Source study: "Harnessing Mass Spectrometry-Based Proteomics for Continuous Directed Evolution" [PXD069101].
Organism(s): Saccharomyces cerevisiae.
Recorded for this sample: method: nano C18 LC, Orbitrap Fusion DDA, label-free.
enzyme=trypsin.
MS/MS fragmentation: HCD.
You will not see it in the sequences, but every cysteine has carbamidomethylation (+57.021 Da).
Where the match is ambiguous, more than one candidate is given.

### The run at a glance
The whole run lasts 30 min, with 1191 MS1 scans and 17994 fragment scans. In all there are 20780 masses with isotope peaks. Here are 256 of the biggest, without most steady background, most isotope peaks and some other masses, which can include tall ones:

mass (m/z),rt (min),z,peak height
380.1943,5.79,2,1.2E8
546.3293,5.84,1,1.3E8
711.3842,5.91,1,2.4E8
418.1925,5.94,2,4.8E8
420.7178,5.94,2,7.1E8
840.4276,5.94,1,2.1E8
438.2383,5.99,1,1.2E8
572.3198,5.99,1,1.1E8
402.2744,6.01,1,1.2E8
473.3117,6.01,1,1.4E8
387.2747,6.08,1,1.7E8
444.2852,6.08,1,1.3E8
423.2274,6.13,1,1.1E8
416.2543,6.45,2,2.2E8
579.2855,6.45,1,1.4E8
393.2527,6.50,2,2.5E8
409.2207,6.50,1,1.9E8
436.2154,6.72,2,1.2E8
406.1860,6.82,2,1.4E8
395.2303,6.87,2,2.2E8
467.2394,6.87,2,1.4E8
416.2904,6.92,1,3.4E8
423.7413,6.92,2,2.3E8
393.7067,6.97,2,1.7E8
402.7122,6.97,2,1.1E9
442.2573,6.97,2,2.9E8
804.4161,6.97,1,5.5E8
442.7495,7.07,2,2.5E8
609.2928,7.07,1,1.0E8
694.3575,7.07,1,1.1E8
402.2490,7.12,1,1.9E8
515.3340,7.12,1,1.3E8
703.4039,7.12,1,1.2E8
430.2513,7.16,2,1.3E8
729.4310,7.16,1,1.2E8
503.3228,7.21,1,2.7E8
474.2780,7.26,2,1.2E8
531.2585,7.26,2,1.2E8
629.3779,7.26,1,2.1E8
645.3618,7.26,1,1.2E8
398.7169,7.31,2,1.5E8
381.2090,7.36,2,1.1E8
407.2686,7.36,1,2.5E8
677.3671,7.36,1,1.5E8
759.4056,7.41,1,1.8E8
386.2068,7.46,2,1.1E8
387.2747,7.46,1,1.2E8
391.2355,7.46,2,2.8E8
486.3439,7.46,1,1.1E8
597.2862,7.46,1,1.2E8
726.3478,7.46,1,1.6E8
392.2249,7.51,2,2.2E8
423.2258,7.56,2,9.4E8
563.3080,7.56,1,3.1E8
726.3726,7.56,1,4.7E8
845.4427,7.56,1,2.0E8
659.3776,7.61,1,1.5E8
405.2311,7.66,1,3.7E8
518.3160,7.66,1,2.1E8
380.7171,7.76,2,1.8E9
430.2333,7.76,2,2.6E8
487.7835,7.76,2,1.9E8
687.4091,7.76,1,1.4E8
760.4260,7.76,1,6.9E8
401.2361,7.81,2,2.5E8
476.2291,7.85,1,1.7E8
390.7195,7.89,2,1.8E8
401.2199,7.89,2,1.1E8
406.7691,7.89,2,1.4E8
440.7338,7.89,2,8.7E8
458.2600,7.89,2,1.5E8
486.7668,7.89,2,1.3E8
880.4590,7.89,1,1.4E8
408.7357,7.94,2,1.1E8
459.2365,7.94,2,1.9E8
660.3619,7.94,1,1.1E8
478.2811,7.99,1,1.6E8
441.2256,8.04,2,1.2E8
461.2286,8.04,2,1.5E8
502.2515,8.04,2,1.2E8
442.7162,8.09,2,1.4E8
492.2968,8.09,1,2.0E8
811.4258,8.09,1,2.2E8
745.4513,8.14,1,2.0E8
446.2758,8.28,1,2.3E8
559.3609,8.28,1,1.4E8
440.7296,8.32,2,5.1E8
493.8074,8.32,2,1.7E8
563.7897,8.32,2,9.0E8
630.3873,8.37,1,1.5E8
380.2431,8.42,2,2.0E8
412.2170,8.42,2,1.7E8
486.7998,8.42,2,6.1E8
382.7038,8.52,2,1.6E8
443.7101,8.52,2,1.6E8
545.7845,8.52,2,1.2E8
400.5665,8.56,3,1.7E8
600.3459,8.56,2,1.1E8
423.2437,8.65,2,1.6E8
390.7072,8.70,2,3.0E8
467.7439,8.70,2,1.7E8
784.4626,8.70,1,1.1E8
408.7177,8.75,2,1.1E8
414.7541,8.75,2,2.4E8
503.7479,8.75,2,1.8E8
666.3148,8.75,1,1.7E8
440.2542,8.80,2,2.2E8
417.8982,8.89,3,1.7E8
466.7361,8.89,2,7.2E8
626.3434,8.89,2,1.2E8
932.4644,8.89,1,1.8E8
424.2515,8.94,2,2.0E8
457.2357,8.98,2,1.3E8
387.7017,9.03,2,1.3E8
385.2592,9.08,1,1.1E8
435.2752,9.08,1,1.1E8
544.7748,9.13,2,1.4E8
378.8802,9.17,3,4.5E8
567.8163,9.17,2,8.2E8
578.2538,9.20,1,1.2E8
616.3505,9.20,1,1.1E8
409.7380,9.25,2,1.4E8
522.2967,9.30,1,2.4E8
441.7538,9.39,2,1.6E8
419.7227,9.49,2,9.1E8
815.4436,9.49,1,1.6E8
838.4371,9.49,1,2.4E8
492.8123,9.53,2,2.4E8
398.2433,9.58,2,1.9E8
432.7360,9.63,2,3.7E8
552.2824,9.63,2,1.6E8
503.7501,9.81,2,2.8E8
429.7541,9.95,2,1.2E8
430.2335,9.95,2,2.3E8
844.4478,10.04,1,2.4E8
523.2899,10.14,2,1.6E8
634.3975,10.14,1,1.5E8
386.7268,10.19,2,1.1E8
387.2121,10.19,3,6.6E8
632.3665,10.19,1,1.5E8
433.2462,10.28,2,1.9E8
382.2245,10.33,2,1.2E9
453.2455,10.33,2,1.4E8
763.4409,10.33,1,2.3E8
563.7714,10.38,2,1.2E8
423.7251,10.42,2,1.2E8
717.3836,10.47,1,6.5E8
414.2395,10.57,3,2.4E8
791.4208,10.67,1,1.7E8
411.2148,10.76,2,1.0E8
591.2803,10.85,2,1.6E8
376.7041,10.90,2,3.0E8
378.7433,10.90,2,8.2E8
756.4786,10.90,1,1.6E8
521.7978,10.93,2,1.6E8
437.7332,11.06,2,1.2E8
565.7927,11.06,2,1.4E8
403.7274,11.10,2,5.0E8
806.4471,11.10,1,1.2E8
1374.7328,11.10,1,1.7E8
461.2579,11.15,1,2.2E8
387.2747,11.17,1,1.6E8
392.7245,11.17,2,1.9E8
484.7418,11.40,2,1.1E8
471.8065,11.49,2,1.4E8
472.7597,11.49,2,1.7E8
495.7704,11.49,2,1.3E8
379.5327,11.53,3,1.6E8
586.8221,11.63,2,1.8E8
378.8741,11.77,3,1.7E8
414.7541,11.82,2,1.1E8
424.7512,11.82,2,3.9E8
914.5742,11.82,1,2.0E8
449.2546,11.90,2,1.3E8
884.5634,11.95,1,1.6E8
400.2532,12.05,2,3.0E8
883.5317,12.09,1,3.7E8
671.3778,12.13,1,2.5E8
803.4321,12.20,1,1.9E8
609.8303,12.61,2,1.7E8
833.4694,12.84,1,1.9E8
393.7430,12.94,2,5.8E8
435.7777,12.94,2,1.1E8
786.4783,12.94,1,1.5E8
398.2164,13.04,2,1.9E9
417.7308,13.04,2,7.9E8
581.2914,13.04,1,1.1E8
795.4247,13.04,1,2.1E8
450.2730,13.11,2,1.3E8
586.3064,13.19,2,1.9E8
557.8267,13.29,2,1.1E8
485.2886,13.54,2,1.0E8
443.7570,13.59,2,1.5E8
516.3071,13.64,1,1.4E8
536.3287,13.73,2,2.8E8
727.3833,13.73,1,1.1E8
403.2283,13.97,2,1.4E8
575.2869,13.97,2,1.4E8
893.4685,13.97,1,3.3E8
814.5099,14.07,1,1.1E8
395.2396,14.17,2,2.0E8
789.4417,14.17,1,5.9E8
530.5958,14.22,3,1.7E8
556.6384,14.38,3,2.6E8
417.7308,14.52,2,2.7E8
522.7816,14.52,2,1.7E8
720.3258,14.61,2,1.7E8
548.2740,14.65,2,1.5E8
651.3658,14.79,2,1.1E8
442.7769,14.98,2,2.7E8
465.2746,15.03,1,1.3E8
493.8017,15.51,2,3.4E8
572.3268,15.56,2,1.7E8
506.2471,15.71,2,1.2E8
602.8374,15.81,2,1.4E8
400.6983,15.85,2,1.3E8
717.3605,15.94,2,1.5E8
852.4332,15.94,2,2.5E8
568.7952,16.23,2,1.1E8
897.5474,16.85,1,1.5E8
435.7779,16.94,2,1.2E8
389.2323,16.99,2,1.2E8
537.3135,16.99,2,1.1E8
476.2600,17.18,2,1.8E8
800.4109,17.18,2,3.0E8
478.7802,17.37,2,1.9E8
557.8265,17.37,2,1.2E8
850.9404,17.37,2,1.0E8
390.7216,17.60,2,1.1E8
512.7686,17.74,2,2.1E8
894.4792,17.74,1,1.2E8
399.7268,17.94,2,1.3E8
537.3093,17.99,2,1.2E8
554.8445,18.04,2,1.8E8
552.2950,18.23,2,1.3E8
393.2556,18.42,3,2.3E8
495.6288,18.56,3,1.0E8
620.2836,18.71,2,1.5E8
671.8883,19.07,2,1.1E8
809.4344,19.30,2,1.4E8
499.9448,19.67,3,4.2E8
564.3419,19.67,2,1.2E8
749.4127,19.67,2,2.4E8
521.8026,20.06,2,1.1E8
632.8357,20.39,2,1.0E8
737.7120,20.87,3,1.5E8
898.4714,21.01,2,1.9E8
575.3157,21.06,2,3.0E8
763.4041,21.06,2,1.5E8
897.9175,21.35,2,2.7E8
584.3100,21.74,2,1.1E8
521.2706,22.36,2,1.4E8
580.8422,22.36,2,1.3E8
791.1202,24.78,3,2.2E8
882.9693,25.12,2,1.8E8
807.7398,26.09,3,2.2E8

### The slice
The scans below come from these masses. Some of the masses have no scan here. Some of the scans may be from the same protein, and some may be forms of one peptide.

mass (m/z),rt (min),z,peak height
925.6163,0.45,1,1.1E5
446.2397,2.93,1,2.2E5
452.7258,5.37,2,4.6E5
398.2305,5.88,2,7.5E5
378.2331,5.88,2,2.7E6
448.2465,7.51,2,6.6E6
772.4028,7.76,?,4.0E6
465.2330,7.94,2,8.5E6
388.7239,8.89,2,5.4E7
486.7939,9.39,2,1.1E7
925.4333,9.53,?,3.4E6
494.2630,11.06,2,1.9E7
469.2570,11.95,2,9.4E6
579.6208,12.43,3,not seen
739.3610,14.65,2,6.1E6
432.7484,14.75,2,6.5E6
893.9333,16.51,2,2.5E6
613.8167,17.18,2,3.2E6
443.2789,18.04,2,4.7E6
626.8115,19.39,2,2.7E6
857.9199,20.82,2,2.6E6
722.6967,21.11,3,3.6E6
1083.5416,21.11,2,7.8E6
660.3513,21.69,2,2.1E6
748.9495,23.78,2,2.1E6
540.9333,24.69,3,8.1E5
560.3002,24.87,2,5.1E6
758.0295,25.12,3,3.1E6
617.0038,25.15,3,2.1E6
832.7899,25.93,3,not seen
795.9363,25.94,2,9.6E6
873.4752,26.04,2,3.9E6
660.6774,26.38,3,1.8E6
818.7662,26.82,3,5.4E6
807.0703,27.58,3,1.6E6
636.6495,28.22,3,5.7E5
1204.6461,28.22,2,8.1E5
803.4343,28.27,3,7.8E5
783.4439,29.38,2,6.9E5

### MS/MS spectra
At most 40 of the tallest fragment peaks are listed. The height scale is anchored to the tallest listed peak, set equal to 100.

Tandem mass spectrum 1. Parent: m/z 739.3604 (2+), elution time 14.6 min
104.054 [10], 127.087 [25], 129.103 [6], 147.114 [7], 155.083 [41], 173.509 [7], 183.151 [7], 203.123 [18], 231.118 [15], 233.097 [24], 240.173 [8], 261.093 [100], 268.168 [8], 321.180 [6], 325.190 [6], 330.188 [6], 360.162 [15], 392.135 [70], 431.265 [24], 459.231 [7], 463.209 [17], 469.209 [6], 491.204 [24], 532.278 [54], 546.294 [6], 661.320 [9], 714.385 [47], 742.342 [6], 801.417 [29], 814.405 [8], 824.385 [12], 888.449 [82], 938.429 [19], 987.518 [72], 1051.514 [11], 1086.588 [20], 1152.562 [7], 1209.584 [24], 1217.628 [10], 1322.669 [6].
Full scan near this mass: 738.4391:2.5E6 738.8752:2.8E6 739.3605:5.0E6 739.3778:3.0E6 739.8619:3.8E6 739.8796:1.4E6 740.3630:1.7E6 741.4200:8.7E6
Ions assigned: y1 (147.114) | y4 (431.265) | y5 (546.294) | y7 (714.385) | y8 (801.417) | y9 (888.449) | y10 (987.518) | y11 (1086.588) | y12 (1217.628) | b2 (261.093) | b3 (392.135) | b4 (491.204) | y1-H2O (129.103) | a2 (233.097) | a4 (463.209) | int MV-CO (203.123) | int MV (231.118) | int MVV (330.188) | int EMV (360.162) | int EMVV (459.231) | int PADGQ (469.209) | Imm-M (104.054)
ID: MEMVVSSPADGQVK [99%]
From: Pyruvate carboxylase 2 (PYC2, P32327)

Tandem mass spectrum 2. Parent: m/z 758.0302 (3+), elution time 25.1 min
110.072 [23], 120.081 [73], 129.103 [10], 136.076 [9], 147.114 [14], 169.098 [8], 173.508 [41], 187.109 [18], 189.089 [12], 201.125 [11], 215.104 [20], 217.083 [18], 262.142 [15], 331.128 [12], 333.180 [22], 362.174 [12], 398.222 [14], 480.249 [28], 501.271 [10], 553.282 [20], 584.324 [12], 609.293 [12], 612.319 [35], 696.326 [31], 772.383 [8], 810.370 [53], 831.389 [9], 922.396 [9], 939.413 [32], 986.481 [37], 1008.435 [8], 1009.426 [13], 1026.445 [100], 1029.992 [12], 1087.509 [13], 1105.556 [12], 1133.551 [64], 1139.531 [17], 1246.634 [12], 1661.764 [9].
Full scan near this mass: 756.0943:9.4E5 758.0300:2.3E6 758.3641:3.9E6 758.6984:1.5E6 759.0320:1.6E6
Ions assigned: y1 (147.114) | y2 (262.142) | y3 (333.180) | y4 (480.249) | y5 (609.293) | y6 (696.326) | y7 (810.370) | y8 (939.413) | y9 (1026.445) | y10 (1139.531) | b2 (215.104) | b3 (362.174) | b5 (612.319) | b9 (986.481) | b10 (1133.551) | b11 (1246.634) | y1-H2O (129.103) | y9-H2O (1008.435) | y9-NH3 (1009.426) | a2 (187.109) | a5 (584.324) | a10 (1105.556) | int SE-CO (189.089) | int LS (201.125) | int SE (217.083) | int SEN (331.128) | int FIH (398.222) | Imm-H (110.072) | Imm-F (120.081) | Imm-Y (136.076)
ID: VDFIHPGYGFLSENSEFADK [99%]
From: Pyruvate carboxylase 2 (PYC2, P32327) (or a close relative)

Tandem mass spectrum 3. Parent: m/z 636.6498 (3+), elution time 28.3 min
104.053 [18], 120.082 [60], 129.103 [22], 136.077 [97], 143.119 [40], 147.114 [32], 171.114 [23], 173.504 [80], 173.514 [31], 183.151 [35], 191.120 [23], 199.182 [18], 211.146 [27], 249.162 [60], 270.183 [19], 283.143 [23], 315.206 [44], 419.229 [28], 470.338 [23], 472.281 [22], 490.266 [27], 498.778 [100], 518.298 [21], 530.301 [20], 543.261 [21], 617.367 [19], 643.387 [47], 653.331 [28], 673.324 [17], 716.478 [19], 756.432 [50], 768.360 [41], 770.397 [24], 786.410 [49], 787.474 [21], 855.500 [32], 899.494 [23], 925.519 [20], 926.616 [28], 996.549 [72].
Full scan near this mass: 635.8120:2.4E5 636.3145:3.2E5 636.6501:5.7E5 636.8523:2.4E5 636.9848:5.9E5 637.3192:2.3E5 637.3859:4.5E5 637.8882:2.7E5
Ions assigned: y1 (147.114) | y4 (419.229) | y5 (490.266) | y6 (653.331) | y7 (768.360) | b2 (171.114) | b3 (270.183) | y1-H2O (129.103) | a2 (143.119) | Imm-M (104.053) | Imm-Y (136.077)
ID: GLVYYTQAMIDYATNGK [90%]
From: NADP-specific glutamate dehydrogenase 1 (GDH1, P07262) (or a close relative)

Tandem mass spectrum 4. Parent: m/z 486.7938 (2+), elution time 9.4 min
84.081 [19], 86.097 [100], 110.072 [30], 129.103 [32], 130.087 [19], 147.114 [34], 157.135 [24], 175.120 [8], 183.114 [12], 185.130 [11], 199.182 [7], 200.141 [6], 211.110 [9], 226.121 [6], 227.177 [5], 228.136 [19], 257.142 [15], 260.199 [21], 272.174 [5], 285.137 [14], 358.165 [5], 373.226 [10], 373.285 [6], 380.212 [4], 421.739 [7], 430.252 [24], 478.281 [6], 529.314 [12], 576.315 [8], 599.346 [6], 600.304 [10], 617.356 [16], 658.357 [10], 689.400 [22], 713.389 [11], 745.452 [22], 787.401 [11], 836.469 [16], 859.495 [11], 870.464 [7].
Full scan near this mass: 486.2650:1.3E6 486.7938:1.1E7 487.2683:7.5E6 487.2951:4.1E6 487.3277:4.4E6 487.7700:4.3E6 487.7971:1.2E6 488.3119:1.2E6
Ions assigned: y1 (147.114) | y2 (260.199) | y3 (373.285) | y5 (617.356) | y6 (745.452) | y6 2+ (373.226) | y7 (859.495) | y7 2+ (430.252) | b2 (228.136) | b5 (600.304) | b6 (713.389) | y1-H2O (129.103) | y1-NH3 (130.087) | y5-H2O (599.346) | y7-NH3 2+ (421.739) | b2-NH3 (211.110) | a2 (200.141) | precursor-NH3 2+ (478.281) | int II-CO (199.182) | int II (227.177) | int EDI (358.165) | Imm-K-NH3 (84.081) | Imm-L/I (86.097)
ID: LNKEDIIK [99%]
From: Uncharacterized protein YLR179C (YLR179C, Q06252)

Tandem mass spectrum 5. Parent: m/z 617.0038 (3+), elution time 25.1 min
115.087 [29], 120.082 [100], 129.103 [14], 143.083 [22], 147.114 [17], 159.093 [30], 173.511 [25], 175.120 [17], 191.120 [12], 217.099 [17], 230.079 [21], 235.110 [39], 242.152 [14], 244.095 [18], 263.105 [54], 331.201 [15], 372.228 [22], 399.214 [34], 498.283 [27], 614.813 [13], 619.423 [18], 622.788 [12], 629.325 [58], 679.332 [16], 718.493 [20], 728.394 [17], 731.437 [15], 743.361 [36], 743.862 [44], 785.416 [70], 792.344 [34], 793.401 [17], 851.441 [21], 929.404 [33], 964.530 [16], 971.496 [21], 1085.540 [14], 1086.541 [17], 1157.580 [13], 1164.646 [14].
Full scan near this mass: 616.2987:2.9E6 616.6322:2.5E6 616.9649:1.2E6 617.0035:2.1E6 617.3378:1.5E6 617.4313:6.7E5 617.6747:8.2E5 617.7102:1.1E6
Ions assigned: y1 (147.114) | y4 (372.228) | y8 (851.441) | y9 (964.530) | y11 (1164.646) | b2 (230.079) | y1-H2O (129.103)
ID: NDGATILSLLDVQHPAGK [90%]
From: T-complex protein 1 subunit alpha (TCP1, P12612)

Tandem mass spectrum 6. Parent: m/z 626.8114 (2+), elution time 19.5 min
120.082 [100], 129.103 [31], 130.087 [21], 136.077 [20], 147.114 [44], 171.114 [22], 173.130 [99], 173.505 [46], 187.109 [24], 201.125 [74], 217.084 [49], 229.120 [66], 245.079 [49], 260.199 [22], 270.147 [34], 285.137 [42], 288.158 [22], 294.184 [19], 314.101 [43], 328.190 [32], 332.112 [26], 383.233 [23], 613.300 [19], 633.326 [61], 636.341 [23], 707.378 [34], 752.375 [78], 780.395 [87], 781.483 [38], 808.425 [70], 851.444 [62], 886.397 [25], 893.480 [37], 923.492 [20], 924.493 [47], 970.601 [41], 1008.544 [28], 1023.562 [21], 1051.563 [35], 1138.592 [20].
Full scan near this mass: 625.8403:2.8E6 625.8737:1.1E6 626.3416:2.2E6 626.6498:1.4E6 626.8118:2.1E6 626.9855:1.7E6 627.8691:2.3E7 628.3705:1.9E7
Ions assigned: y1 (147.114) | y2 (260.199) | y5 (636.341) | y6 (707.378) | y7 (808.425) | y9 (1008.544) | b2 (245.079) | b3 (332.112) | y1-H2O (129.103) | y1-NH3 (130.087) | b3-H2O (314.101) | a2 (217.084) | Imm-F (120.082)
ID: DESLTAFNDLK [99%]
From: Cofilin (COF1, Q03048)

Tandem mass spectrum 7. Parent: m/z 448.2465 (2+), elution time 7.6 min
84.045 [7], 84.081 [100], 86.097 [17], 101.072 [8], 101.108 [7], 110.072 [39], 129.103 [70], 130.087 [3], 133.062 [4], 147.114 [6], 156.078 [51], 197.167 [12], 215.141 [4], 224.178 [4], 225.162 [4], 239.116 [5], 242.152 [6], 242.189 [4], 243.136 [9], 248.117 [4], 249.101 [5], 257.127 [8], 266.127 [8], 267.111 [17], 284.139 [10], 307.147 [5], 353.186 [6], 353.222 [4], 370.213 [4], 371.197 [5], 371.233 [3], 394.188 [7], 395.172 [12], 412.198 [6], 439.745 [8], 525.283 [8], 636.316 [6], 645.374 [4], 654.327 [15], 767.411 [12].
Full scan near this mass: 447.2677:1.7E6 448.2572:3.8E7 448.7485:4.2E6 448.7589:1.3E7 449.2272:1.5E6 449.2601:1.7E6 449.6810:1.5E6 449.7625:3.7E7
Ions assigned: none made
ID: unknown

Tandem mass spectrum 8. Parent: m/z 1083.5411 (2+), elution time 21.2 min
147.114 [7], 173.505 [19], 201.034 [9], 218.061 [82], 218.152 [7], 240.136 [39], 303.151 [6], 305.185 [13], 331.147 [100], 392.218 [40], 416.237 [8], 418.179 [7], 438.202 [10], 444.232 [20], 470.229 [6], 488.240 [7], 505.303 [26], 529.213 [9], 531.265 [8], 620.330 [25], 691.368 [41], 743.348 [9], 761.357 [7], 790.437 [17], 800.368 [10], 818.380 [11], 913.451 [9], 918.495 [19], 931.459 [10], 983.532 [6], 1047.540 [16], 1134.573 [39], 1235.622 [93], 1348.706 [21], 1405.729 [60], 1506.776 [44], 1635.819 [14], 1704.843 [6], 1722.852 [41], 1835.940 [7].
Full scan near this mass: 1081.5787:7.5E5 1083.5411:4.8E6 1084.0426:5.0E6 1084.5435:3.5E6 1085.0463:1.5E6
Ions assigned: y1 (147.114) | y2 (218.152) | y3 (305.185) | y4 (392.218) | y5 (505.303) | y6 (620.330) | y7 (691.368) | y8 (790.437) | y9 (918.495) | y10 (1047.540) | y11 (1134.573) | y12 (1235.622) | y13 (1348.706) | y14 (1405.729) | y15 (1506.776) | y16 (1635.819) | y17 (1722.852) | y18 (1835.940) | b2 (218.061) | b3 (331.147) | b4 (444.232) | b5 (531.265) | b7 (761.357) | b8 (818.380) | b9 (931.459) | y17-H2O (1704.843) | b7-H2O (743.348) | b8-H2O (800.368) | b9-H2O (913.451) | a3 (303.151) | a4 (416.237)
ID: GCIISETGITSEQVADISSAK [99%]
From: NADP-specific glutamate dehydrogenase 1 (GDH1, P07262)

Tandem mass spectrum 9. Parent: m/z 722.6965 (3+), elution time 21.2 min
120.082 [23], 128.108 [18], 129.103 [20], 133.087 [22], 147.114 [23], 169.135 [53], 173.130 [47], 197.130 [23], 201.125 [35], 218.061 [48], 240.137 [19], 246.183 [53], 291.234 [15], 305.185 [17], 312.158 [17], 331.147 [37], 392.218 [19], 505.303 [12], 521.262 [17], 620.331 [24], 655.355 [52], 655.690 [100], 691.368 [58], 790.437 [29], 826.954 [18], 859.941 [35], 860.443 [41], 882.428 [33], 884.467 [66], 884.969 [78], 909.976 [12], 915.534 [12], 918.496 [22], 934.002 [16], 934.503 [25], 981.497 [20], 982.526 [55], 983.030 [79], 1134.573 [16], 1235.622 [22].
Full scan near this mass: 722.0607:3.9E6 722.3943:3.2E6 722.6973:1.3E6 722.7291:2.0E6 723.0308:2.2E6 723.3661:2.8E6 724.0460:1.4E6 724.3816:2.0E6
Same neutral mass as scan 8, in a different charge state and at about the same time. The peaks in common include that scan's y4, y5, y6, y7, y8, y9, y11 and y12.
Ions assigned: y1 (147.114) | y3 (305.185) | y4 (392.218) | y5 (505.303) | y6 (620.331) | y7 (691.368) | y8 (790.437) | y9 (918.496) | y11 (1134.573) | y12 (1235.622) | b2 (218.061) | b3 (331.147) | y1-H2O (129.103) | y2-NH3 (201.125)
ID: GCIISETGITSEQVADISSAK [99%]
From: NADP-specific glutamate dehydrogenase 1 (GDH1, P07262)

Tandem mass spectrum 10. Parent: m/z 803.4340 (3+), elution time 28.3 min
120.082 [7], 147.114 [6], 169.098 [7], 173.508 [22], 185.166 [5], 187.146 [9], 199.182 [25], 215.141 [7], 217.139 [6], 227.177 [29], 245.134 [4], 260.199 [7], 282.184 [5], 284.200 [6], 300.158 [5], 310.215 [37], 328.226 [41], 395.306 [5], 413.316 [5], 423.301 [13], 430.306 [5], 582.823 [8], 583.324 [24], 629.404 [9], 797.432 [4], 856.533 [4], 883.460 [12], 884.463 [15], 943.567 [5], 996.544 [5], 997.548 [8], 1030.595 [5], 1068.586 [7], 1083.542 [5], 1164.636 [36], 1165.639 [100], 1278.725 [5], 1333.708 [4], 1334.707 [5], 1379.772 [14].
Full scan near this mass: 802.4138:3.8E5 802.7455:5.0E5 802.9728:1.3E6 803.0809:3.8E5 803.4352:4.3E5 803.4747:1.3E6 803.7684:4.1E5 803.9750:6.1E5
Ions assigned: y1 (147.114) | y2 (260.199) | y3 2+ (187.146) | y4 (430.306) | y6 (629.404) | y8 (856.533) | y9 (943.567) | y10 (1030.595) | y13 (1333.708) | precursor-H2O 3+ (797.432) | Imm-F (120.082) | y13 iso1 (1334.707)
ID: IGSSVGFNTIVSESSSNLAQGILK [90%]
From: Glucan endo-1,3-beta-D-glucosidase 1 (DSE4, P53753)

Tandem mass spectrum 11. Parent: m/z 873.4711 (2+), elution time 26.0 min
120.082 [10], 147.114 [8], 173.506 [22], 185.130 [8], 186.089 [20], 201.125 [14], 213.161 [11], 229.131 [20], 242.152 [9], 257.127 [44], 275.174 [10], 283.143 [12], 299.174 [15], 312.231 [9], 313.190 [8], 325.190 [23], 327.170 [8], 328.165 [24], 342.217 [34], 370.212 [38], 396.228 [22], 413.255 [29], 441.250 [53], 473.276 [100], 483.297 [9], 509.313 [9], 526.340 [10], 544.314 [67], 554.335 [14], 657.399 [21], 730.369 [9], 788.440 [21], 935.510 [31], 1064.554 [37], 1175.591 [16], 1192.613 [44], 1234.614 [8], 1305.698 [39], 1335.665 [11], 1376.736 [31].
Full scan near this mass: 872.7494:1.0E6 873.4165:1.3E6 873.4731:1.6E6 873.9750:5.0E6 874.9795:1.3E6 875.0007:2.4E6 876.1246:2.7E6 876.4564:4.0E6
Ions assigned: y1 (147.114) | y3 (275.174) | y5 (473.276) | y6 (544.314) | y7 (657.399) | y8 (788.440) | y9 (935.510) | y10 (1064.554) | y11 (1192.613) | y12 (1305.698) | y13 (1376.736) | b3 (186.089) | b4 (257.127) | b5 (370.212) | b6 (441.250) | b7 (554.335) | y2-NH3 (201.125) | y11-NH3 (1175.591) | a4 (229.131) | a5 (342.217) | a6 (413.255) | a7 (526.340) | int AL (185.130) | int LQ (242.152) | int GGAL (299.174) | int ALQ (313.190) | int APTG (327.170) | Imm-F (120.082)
ID: AGGALALQEFMIAPTGAK [99%]
From: Enolase 1 (ENO1, P00924) (or a close relative)

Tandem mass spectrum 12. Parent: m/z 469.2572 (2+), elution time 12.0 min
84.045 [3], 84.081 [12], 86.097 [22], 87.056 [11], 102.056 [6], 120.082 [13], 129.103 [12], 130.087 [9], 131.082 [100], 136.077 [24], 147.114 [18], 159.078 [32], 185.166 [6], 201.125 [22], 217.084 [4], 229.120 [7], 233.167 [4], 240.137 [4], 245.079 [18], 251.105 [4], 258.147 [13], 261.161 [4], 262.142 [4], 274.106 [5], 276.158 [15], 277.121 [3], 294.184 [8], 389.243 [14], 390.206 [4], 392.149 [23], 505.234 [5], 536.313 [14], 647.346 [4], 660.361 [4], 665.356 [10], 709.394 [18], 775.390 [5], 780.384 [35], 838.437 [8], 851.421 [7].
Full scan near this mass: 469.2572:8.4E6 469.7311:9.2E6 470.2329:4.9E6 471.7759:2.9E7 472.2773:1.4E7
Ions assigned: y1 (147.114) | y2 (294.184) | y7 (709.394) | y8 (838.437) | b2 (229.120) | y1-H2O (129.103) | y1-NH3 (130.087) | a2 (201.125) | a3 (258.147) | Imm-E-H2O (84.045) | Imm-K-NH3 (84.081) | Imm-L/I (86.097) | Imm-E (102.056) | Imm-F (120.082)
ID: VEGGSTLFK [99%]
From: Asparagine--tRNA ligase, cytoplasmic (DED81, P38707)

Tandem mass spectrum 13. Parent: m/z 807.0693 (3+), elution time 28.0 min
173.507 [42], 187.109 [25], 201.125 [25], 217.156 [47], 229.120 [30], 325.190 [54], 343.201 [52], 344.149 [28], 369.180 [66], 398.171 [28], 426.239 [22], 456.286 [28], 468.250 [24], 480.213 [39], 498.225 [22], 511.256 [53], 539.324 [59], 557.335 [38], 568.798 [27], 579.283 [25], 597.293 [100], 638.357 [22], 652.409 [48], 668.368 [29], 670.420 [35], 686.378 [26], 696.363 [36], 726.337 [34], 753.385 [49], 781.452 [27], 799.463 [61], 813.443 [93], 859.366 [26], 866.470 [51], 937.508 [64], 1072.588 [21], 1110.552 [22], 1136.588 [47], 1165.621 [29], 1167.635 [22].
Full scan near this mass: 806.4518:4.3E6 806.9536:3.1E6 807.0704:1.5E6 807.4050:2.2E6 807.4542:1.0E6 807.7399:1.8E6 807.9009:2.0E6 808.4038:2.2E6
Ions assigned: none made
ID: unassigned

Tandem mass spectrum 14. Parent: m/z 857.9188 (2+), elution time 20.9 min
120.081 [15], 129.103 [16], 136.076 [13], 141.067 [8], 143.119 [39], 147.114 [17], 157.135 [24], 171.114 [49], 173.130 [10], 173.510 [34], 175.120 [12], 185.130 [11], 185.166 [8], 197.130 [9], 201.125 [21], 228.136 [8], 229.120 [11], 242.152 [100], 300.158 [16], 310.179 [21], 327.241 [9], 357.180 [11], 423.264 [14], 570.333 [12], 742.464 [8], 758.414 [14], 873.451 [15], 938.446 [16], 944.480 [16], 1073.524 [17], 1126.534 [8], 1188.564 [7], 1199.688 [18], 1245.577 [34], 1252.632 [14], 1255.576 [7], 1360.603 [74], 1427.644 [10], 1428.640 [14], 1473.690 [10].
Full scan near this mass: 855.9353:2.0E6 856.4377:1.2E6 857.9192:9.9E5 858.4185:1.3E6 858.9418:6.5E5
Ions assigned: y1 (147.114) | y2 (310.179) | y3 (423.264) | y4 (570.333) | y6 (758.414) | y7 (873.451) | y8 (944.480) | y9 (1073.524) | y11 (1245.577) | y12 (1360.603) | y13 (1473.690) | b2 (171.114) | b3 (242.152) | y1-H2O (129.103) | a2 (143.119) | int IA-CO (157.135) | int IA (185.130) | int ID-CO (201.125) | int ID (229.120) | int AID (300.158) | int AIDG (357.180) | Imm-F (120.081) | Imm-Y (136.076)
ID: GIAIDGDEADSTFIYK [99%]
From: Glutamine--fructose-6-phosphate aminotransferase [isomerizing] (GFA1, P14742)

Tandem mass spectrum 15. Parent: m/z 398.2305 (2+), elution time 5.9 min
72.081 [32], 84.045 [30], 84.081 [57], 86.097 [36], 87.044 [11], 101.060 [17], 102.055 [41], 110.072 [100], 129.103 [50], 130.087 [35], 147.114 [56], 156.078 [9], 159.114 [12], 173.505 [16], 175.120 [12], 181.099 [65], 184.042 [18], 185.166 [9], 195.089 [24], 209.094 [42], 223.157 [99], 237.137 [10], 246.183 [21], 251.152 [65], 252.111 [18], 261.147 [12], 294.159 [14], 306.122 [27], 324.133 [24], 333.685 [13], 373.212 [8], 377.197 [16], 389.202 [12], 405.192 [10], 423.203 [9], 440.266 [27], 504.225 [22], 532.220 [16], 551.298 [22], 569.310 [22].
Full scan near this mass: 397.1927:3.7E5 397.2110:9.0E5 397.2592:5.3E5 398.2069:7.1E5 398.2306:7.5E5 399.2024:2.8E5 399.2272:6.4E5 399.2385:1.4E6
Ions assigned: y1 (147.114) | y1-H2O (129.103) | y1-NH3 (130.087) | a2 (185.166) | Imm-V (72.081) | Imm-Q-NH3 (84.045) | Imm-K-NH3 (84.081) | Imm-L/I (86.097) | Imm-H (110.072)
ID: VLNHQGK [60%]; else another sequence or form [40%]
From: Phosphoribosylformylglycinamidine synthase (ADE6, P38972), if the peptide is right

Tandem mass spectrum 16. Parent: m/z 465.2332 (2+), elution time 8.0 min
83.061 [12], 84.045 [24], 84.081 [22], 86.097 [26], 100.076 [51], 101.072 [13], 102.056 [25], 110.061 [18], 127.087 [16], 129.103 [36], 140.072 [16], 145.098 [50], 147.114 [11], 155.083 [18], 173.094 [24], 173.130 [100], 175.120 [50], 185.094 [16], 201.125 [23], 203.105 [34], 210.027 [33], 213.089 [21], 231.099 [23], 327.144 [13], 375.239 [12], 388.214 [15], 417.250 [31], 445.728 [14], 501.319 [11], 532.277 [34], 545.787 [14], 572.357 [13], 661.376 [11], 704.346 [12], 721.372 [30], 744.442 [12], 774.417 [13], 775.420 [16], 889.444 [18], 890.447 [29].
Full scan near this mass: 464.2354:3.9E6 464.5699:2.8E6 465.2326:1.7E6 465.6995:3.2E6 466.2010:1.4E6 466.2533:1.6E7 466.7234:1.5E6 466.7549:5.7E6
Ions assigned: none made
ID: unknown

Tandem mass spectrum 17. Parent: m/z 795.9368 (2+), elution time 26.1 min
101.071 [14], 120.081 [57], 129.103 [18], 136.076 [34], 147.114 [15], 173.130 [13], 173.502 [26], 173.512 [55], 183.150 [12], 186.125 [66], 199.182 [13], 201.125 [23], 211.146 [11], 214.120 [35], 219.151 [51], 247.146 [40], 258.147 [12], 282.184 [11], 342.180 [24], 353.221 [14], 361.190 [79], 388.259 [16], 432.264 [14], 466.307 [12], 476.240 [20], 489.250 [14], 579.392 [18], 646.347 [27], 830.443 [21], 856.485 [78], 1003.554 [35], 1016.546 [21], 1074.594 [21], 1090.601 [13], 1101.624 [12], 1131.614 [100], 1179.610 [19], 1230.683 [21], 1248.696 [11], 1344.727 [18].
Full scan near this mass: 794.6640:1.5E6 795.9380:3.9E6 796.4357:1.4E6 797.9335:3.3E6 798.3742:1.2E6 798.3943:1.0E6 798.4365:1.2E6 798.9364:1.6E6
Ions assigned: y1 (147.114) | y4 (476.240) | y6 (646.347) | y8 (856.485) | y9 (1003.554) | y10 (1074.594) | y11 (1131.614) | y12 (1230.683) | y13 (1344.727) | b2 (247.146) | b3 (361.190) | y1-H2O (129.103) | a2 (219.151) | int PI-CO (183.150) | int VN-CO (186.125) | int PI (211.146) | int VN (214.120) | int NVGA (342.180) | Imm-F (120.081)
ID: FVNVGAFPIGIDVDK [99%]
From: Alpha,alpha-trehalose-phosphate synthase [UDP-forming] 56 kDa subunit (TPS1, Q00764)

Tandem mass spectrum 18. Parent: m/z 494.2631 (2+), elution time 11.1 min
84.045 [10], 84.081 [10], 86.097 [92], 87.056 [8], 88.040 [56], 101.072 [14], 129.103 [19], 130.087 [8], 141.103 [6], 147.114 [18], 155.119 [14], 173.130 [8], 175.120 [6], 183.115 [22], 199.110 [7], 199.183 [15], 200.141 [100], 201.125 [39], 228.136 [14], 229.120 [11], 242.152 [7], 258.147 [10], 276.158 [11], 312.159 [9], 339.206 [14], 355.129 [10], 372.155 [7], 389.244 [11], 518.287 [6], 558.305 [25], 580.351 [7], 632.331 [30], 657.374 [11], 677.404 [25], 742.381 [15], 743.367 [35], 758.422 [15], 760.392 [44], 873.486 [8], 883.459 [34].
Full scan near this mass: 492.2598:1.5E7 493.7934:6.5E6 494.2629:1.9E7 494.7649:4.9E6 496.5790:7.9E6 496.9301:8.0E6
Ions assigned: y1 (147.114) | y2 (276.158) | y3 (389.244) | y4 (518.287) | y5 (632.331) | y6 (760.392) | b2 (228.136) | y1-H2O (129.103) | y1-NH3 (130.087) | y2-H2O (258.147) | y6-H2O (742.381) | y6-NH3 (743.367) | a1 (87.056) | a2 (200.141) | int LQ (242.152) | int QNE (372.155) | Imm-E-H2O (84.045) | Imm-K-NH3 (84.081) | Imm-L/I (86.097) | Imm-Q (101.072)
ID: NLQNELEK [90%]
From: Reticulon-like protein 1 (RTN1, Q04947)

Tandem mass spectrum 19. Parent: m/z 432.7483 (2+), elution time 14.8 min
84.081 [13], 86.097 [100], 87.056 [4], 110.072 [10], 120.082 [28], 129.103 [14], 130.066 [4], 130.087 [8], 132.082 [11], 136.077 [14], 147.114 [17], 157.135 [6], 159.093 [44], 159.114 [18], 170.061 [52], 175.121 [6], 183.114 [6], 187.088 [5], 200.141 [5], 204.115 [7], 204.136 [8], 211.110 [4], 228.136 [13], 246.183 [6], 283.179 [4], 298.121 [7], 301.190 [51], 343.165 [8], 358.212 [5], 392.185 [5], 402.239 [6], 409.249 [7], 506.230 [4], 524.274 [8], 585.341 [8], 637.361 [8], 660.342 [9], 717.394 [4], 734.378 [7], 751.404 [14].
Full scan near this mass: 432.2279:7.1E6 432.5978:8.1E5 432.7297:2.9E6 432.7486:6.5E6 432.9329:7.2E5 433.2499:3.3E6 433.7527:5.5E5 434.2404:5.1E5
Ions assigned: y1 (147.114) | y6 (751.404) | y1-H2O (129.103) | y1-NH3 (130.087) | y6-NH3 (734.378) | a2 (157.135) | Imm-K-NH3 (84.081) | Imm-L/I (86.097) | Imm-F (120.082)
ID: IAKEEFK [80%]; else another sequence or form [20%]
From: UBX domain-containing protein 2 (UBX2, Q04228), if the peptide is right

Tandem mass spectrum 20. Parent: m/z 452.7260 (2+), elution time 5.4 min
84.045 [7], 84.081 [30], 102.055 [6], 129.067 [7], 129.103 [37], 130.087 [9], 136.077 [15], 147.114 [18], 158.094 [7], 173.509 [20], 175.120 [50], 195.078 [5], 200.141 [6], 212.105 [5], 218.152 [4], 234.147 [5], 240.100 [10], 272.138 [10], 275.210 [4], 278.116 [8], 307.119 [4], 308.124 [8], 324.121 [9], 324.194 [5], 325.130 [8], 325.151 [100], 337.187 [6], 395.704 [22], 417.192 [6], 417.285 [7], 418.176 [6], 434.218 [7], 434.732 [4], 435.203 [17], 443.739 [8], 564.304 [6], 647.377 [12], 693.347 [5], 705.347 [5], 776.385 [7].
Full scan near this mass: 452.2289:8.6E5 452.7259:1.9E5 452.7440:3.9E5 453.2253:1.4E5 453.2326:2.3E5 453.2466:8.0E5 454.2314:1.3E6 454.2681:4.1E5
Ions assigned: y1 (147.114) | y2 (234.147) | y5 (564.304) | y6 (693.347) | y7 2+ (395.704) | b2 (212.105) | y1-H2O (129.103) | y1-NH3 (130.087) | b2-NH3 (195.078) | b3-NH3 (324.121) | Imm-E-H2O (84.045) | Imm-K-NH3 (84.081) | Imm-E (102.055)
ID: NPESDKSK [99%]
From: Enolase 2 (ENO2, P00925)

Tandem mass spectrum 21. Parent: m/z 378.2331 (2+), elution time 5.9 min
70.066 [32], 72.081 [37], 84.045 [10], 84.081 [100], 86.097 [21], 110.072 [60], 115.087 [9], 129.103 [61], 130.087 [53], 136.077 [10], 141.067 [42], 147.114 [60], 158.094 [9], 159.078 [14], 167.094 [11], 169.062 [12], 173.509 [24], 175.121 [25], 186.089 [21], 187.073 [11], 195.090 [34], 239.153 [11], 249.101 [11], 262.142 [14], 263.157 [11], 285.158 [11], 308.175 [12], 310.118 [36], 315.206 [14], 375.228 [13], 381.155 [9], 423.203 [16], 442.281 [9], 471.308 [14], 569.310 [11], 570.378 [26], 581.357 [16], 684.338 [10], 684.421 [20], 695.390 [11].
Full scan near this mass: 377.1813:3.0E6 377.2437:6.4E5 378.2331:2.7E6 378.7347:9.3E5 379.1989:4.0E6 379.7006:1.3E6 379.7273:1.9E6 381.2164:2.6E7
Ions assigned: y1 (147.114) | y3 (315.206) | y4 (471.308) | y5 (570.378) | y6 (684.421) | b2 (186.089) | b3 (285.158) | y1-H2O (129.103) | y1-NH3 (130.087) | b2-NH3 (169.062) | a2 (158.094) | Imm-P (70.066) | Imm-V (72.081) | Imm-K-NH3 (84.081)
ID: ANVRPAK [99%]
From: Isocitrate dehydrogenase [NAD] subunit 2, mitochondrial (IDH2, P28241)

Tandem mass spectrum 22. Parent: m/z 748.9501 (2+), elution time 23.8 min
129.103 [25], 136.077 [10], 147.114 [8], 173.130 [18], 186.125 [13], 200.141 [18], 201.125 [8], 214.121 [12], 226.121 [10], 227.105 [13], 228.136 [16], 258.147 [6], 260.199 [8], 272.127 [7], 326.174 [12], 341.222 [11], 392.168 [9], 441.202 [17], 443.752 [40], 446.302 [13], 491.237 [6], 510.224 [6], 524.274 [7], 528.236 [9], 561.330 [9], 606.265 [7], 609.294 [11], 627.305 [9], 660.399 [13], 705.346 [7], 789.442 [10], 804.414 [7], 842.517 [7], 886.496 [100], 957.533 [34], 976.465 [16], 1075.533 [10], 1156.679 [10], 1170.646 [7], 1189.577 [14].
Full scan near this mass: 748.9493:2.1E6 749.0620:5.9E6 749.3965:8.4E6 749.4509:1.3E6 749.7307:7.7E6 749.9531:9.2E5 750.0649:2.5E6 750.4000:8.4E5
Ions assigned: y1 (147.114) | y2 (260.199) | y8 (842.517) | y11 (1156.679) | b2 (228.136) | b3 (341.222) | y1-H2O (129.103) | a2 (200.141)
ID: NLISQVANGQVLIK [90%]
From: Dolichyl-diphosphooligosaccharide--protein glycosyltransferase subunit 1 (OST1, P41543)

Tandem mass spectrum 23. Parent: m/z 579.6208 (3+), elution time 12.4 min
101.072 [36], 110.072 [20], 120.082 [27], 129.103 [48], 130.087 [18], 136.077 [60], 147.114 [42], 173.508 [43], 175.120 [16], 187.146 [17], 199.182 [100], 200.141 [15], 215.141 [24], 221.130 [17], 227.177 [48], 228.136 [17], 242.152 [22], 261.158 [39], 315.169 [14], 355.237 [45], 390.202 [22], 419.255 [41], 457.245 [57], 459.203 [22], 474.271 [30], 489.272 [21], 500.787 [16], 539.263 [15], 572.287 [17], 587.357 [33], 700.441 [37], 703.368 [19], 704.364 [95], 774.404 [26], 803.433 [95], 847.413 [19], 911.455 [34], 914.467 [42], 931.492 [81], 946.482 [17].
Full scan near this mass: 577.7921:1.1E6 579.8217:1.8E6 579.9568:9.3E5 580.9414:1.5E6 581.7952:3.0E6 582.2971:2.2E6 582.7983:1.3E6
Ions assigned: y1 (147.114) | y6 (703.368) | y7 (774.404) | y1-H2O (129.103) | y1-NH3 (130.087) | Imm-Q (101.072) | Imm-Y (136.077)
ID: VDKEAEQYAEQEGIK [60%]; else another sequence or form [40%]
From: Eukaryotic translation initiation factor 5B (FUN12, P39730), if the peptide is right

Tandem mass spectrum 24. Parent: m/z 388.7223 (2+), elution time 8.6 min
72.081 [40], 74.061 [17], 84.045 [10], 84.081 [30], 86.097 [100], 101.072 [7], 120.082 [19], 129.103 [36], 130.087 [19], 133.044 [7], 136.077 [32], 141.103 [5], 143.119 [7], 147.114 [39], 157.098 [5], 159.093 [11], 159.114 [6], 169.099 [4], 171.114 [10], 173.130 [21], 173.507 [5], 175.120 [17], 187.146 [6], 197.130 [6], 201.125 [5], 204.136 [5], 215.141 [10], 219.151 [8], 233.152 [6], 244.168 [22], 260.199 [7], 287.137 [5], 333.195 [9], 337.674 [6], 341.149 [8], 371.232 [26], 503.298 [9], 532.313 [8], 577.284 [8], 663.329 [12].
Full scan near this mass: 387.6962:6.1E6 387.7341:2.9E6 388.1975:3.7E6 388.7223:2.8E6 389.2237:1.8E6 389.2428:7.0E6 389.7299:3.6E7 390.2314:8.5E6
Ions assigned: y1 (147.114) | y2 (244.168) | y1-H2O (129.103) | y1-NH3 (130.087) | Imm-V (72.081) | Imm-K-NH3 (84.081) | Imm-Y (136.077)
ID: YNGVVPK [85%]; else another sequence or form [15%]
From: Methionine--tRNA ligase, cytoplasmic (MES1, P00958)

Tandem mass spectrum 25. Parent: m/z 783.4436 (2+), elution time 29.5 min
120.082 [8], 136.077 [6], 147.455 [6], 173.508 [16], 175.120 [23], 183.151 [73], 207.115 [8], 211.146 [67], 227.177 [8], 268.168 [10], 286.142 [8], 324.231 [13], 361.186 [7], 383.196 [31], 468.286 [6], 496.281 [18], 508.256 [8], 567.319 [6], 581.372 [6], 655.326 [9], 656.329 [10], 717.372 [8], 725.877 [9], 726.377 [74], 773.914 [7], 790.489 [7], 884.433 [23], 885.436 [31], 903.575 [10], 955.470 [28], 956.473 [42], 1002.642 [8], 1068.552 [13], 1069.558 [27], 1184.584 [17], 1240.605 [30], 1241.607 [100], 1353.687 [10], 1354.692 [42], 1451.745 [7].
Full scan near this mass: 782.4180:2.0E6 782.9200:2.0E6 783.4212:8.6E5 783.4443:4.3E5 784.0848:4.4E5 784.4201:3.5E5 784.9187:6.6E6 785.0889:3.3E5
Ions assigned: y7 (790.489) | y8 (903.575) | y9 (1002.642) | a2 (207.115) | Imm-F (120.082)
ID: SFSNQVLAQIALFK [60%]; else another sequence or form [40%]
From: Adenosylhomocysteinase (SAH1, P39954), if the peptide is right

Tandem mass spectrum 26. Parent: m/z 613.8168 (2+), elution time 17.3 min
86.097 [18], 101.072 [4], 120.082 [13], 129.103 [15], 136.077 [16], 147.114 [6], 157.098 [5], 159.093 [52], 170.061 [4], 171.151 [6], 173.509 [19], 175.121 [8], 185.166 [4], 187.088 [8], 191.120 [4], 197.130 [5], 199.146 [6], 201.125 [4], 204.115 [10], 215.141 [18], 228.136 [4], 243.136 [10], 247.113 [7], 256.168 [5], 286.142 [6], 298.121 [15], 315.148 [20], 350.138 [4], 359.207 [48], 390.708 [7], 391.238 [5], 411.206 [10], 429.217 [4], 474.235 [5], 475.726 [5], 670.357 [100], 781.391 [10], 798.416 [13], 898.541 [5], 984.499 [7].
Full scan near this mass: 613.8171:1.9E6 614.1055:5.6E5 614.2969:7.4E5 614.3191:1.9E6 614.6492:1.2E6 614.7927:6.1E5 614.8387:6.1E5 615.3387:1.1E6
Ions assigned: y1 (175.121) | y3 (359.207) | y4 (474.235) | y6 (670.357) | y7 (798.416) | y8 (984.499) | b2 (243.136) | b3 (429.217) | y7-NH3 (781.391) | y7-H2O 2+ (390.708) | b3-H2O (411.206) | a2 (215.141) | int PV (197.130) | int WQ (315.148) | Imm-L/I (86.097) | Imm-Q (101.072) | Imm-W (159.093)
ID: ELWQPVDPSR [99%]
From: Protein HRI1 (HRI1, Q05905)

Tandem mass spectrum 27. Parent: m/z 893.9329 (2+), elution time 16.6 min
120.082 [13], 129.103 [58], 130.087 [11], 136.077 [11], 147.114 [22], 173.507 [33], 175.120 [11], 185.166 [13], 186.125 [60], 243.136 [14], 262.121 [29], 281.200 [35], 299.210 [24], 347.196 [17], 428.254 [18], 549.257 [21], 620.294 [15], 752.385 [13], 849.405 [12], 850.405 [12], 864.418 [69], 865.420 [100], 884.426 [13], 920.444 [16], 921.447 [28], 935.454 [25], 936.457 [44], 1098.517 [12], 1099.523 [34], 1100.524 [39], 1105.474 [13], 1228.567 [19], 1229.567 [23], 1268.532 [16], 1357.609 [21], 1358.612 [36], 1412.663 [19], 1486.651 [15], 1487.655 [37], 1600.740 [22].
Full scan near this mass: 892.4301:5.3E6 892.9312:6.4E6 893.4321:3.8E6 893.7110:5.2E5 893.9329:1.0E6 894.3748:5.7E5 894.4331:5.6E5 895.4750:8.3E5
Ions assigned: y1 (147.114) | y8 (752.385) | y15 (1412.663) | b2 (262.121) | y1-H2O (129.103) | y1-NH3 (130.087) | y10-NH3 (935.454) | b11-NH3 (1105.474) | Imm-F (120.082)
ID: FNIGDSNSSLSSSGSSLK [60%]; else another sequence or form [40%]
From: Putative oxidoreductase TDA3 (TDA3, P38758), if the peptide is right

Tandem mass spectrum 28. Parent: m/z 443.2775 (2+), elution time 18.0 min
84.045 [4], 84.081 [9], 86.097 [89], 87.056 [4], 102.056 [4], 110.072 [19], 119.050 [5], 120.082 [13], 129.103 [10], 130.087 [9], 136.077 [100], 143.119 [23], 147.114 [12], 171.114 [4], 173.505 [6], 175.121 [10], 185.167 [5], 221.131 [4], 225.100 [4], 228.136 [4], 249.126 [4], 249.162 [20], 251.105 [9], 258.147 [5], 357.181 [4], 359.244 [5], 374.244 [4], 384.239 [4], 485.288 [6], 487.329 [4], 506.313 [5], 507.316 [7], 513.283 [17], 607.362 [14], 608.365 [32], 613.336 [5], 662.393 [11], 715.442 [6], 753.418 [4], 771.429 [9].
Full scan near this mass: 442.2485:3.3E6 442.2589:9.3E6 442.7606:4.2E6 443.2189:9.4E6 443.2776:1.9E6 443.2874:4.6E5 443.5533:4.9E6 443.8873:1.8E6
Ions assigned: y1 (147.114) | y6 (715.442) | b2 (171.114) | y1-H2O (129.103) | y1-NH3 (130.087) | a2 (143.119) | Imm-E-H2O (84.045) | Imm-K-NH3 (84.081) | Imm-L/I (86.097) | Imm-N (87.056) | Imm-E (102.056)
ID: GLELNLVK [85%]; else another sequence or form [15%]
From: Cyclin-dependent protein kinase PHO85 (PHO85, P17157)

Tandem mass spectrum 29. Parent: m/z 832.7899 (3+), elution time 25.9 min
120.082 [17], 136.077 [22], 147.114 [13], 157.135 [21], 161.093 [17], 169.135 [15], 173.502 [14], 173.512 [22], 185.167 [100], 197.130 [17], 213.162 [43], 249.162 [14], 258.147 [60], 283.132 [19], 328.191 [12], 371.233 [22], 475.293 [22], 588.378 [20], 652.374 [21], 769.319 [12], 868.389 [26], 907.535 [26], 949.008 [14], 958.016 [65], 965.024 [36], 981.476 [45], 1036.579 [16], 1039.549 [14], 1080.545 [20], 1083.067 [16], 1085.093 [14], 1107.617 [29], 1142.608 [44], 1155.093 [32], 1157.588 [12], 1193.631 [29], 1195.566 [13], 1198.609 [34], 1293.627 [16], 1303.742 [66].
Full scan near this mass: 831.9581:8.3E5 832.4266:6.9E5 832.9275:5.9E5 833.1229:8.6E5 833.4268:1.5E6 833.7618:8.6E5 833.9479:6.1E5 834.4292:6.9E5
Ions assigned: none made
ID: no confident match

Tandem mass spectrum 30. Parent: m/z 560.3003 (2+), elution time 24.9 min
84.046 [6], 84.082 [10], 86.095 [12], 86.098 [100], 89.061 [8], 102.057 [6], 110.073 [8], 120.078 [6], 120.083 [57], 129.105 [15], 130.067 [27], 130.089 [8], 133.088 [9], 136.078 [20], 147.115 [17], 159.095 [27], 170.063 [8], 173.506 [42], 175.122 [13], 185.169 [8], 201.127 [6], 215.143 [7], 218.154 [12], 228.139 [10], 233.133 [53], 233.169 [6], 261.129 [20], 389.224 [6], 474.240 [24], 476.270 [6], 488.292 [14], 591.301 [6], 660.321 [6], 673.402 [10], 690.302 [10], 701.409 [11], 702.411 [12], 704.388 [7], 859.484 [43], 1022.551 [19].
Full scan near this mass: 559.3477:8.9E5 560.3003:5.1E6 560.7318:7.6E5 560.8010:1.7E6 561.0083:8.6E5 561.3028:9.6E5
Ions assigned: y1 (147.115) | y2 (218.154) | y6 (673.402) | y7 (859.484) | y8 (1022.551) | b2 (261.129) | b5 (690.302) | y1-H2O (129.105) | y1-NH3 (130.089) | y2-NH3 (201.127) | a2 (233.133) | Imm-Q-NH3 (84.046) | Imm-K-NH3 (84.082) | Imm-L/I (86.098) | Imm-Y (136.078) | Imm-W (159.095)
ID: PYWQDVIAK [99%]
From: Phosphoglycerate mutase 1 (GPM1, P00950)

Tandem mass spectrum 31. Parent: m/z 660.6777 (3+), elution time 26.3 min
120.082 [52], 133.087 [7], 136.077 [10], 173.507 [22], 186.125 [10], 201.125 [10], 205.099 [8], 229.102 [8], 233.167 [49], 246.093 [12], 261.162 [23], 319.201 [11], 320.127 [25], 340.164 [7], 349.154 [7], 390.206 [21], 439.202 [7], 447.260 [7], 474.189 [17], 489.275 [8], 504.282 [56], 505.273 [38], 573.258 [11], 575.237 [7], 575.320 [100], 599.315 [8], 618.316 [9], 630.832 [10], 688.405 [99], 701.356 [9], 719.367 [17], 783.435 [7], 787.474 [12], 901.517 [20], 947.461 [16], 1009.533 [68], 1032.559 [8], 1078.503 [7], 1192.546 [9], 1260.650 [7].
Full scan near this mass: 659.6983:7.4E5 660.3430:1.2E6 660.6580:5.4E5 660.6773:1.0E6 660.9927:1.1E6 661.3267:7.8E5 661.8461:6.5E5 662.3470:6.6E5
Ions assigned: none made
ID: unknown

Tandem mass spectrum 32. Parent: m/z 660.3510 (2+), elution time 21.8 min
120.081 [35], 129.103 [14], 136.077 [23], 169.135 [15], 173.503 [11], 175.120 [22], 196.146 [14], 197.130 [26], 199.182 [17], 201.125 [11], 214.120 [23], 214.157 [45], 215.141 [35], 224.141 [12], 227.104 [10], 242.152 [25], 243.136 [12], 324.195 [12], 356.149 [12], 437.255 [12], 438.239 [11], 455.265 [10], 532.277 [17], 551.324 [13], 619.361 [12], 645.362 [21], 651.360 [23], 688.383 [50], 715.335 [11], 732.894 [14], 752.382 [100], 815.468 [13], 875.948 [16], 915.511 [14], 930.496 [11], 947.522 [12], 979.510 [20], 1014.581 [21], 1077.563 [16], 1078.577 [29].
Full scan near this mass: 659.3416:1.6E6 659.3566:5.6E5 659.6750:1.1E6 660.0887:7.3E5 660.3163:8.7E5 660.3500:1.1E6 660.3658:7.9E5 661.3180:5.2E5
Ions assigned: y5 (532.277) | y6 (645.362) | y8 (815.468) | y9 (930.496) | y10 (1077.563) | b2 (243.136) | y1-H2O (129.103) | a2 (215.141) | Imm-F (120.081)
ID: EIFDGIIGNDVK [90%]
From: DNA-directed RNA polymerase I subunit RPA135 (RPA135, P22138)

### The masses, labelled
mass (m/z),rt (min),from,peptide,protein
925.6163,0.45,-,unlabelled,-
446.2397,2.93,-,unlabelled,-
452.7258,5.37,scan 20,NPESDKSK,ENO2
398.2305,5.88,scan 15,VLNHQGK (uncertain),"ADE6, if the peptide is right"
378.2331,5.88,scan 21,ANVRPAK,IDH2
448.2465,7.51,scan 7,unlabelled,-
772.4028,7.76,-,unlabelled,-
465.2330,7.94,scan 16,unlabelled,-
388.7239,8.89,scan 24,YNGVVPK,MES1
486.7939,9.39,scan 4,LNKEDIIK,YLR179C
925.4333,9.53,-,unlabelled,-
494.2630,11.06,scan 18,NLQNELEK,RTN1
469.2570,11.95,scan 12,VEGGSTLFK,DED81
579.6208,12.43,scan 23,VDKEAEQYAEQEGIK (uncertain),"FUN12, if the peptide is right"
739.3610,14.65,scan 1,MEMVVSSPADGQVK,PYC2
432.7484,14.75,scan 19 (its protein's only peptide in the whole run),IAKEEFK (uncertain),"UBX2, if the peptide is right (rests on one peptide)"
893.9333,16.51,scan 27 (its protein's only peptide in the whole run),FNIGDSNSSLSSSGSSLK (uncertain),"TDA3, if the peptide is right (rests on one peptide)"
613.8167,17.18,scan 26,ELWQPVDPSR,HRI1
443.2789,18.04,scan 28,GLELNLVK,PHO85
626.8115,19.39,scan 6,DESLTAFNDLK,COF1
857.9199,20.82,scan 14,GIAIDGDEADSTFIYK,GFA1
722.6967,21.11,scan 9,GCIISETGITSEQVADISSAK,GDH1
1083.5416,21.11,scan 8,GCIISETGITSEQVADISSAK,GDH1
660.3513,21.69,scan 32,EIFDGIIGNDVK,RPA135
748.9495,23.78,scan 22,NLISQVANGQVLIK,OST1
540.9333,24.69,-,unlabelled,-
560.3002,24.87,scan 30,PYWQDVIAK,GPM1
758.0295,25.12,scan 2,VDFIHPGYGFLSENSEFADK,PYC2 (or a close relative)
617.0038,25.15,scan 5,NDGATILSLLDVQHPAGK,TCP1
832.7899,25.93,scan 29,unlabelled,-
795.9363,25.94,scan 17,FVNVGAFPIGIDVDK,TPS1
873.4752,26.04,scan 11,AGGALALQEFMIAPTGAK,ENO1 (or a close relative)
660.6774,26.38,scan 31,unlabelled,-
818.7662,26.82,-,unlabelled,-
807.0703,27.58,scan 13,unlabelled,-
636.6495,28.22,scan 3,GLVYYTQAMIDYATNGK,GDH1 (or a close relative)
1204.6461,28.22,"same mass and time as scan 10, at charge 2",IGSSVGFNTIVSESSSNLAQGILK,DSE4
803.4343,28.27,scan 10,IGSSVGFNTIVSESSSNLAQGILK,DSE4
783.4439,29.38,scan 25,SFSNQVLAQIALFK (uncertain),"SAH1, if the peptide is right"

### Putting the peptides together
- Scans 1 and 2: 2 peptides of Pyruvate carboxylase 2 (PYC2, P32327). These scans cover residues 96-115 and 1137-1150 of its 1180 residues. 1 of the peptides could also come from a close relative.
- Scans 3, 8 and 9: 2 peptides of NADP-specific glutamate dehydrogenase 1 (GDH1, P07262). These scans cover residues 196-212 and 251-271 of its 454 residues. 1 of the peptides could also come from a close relative.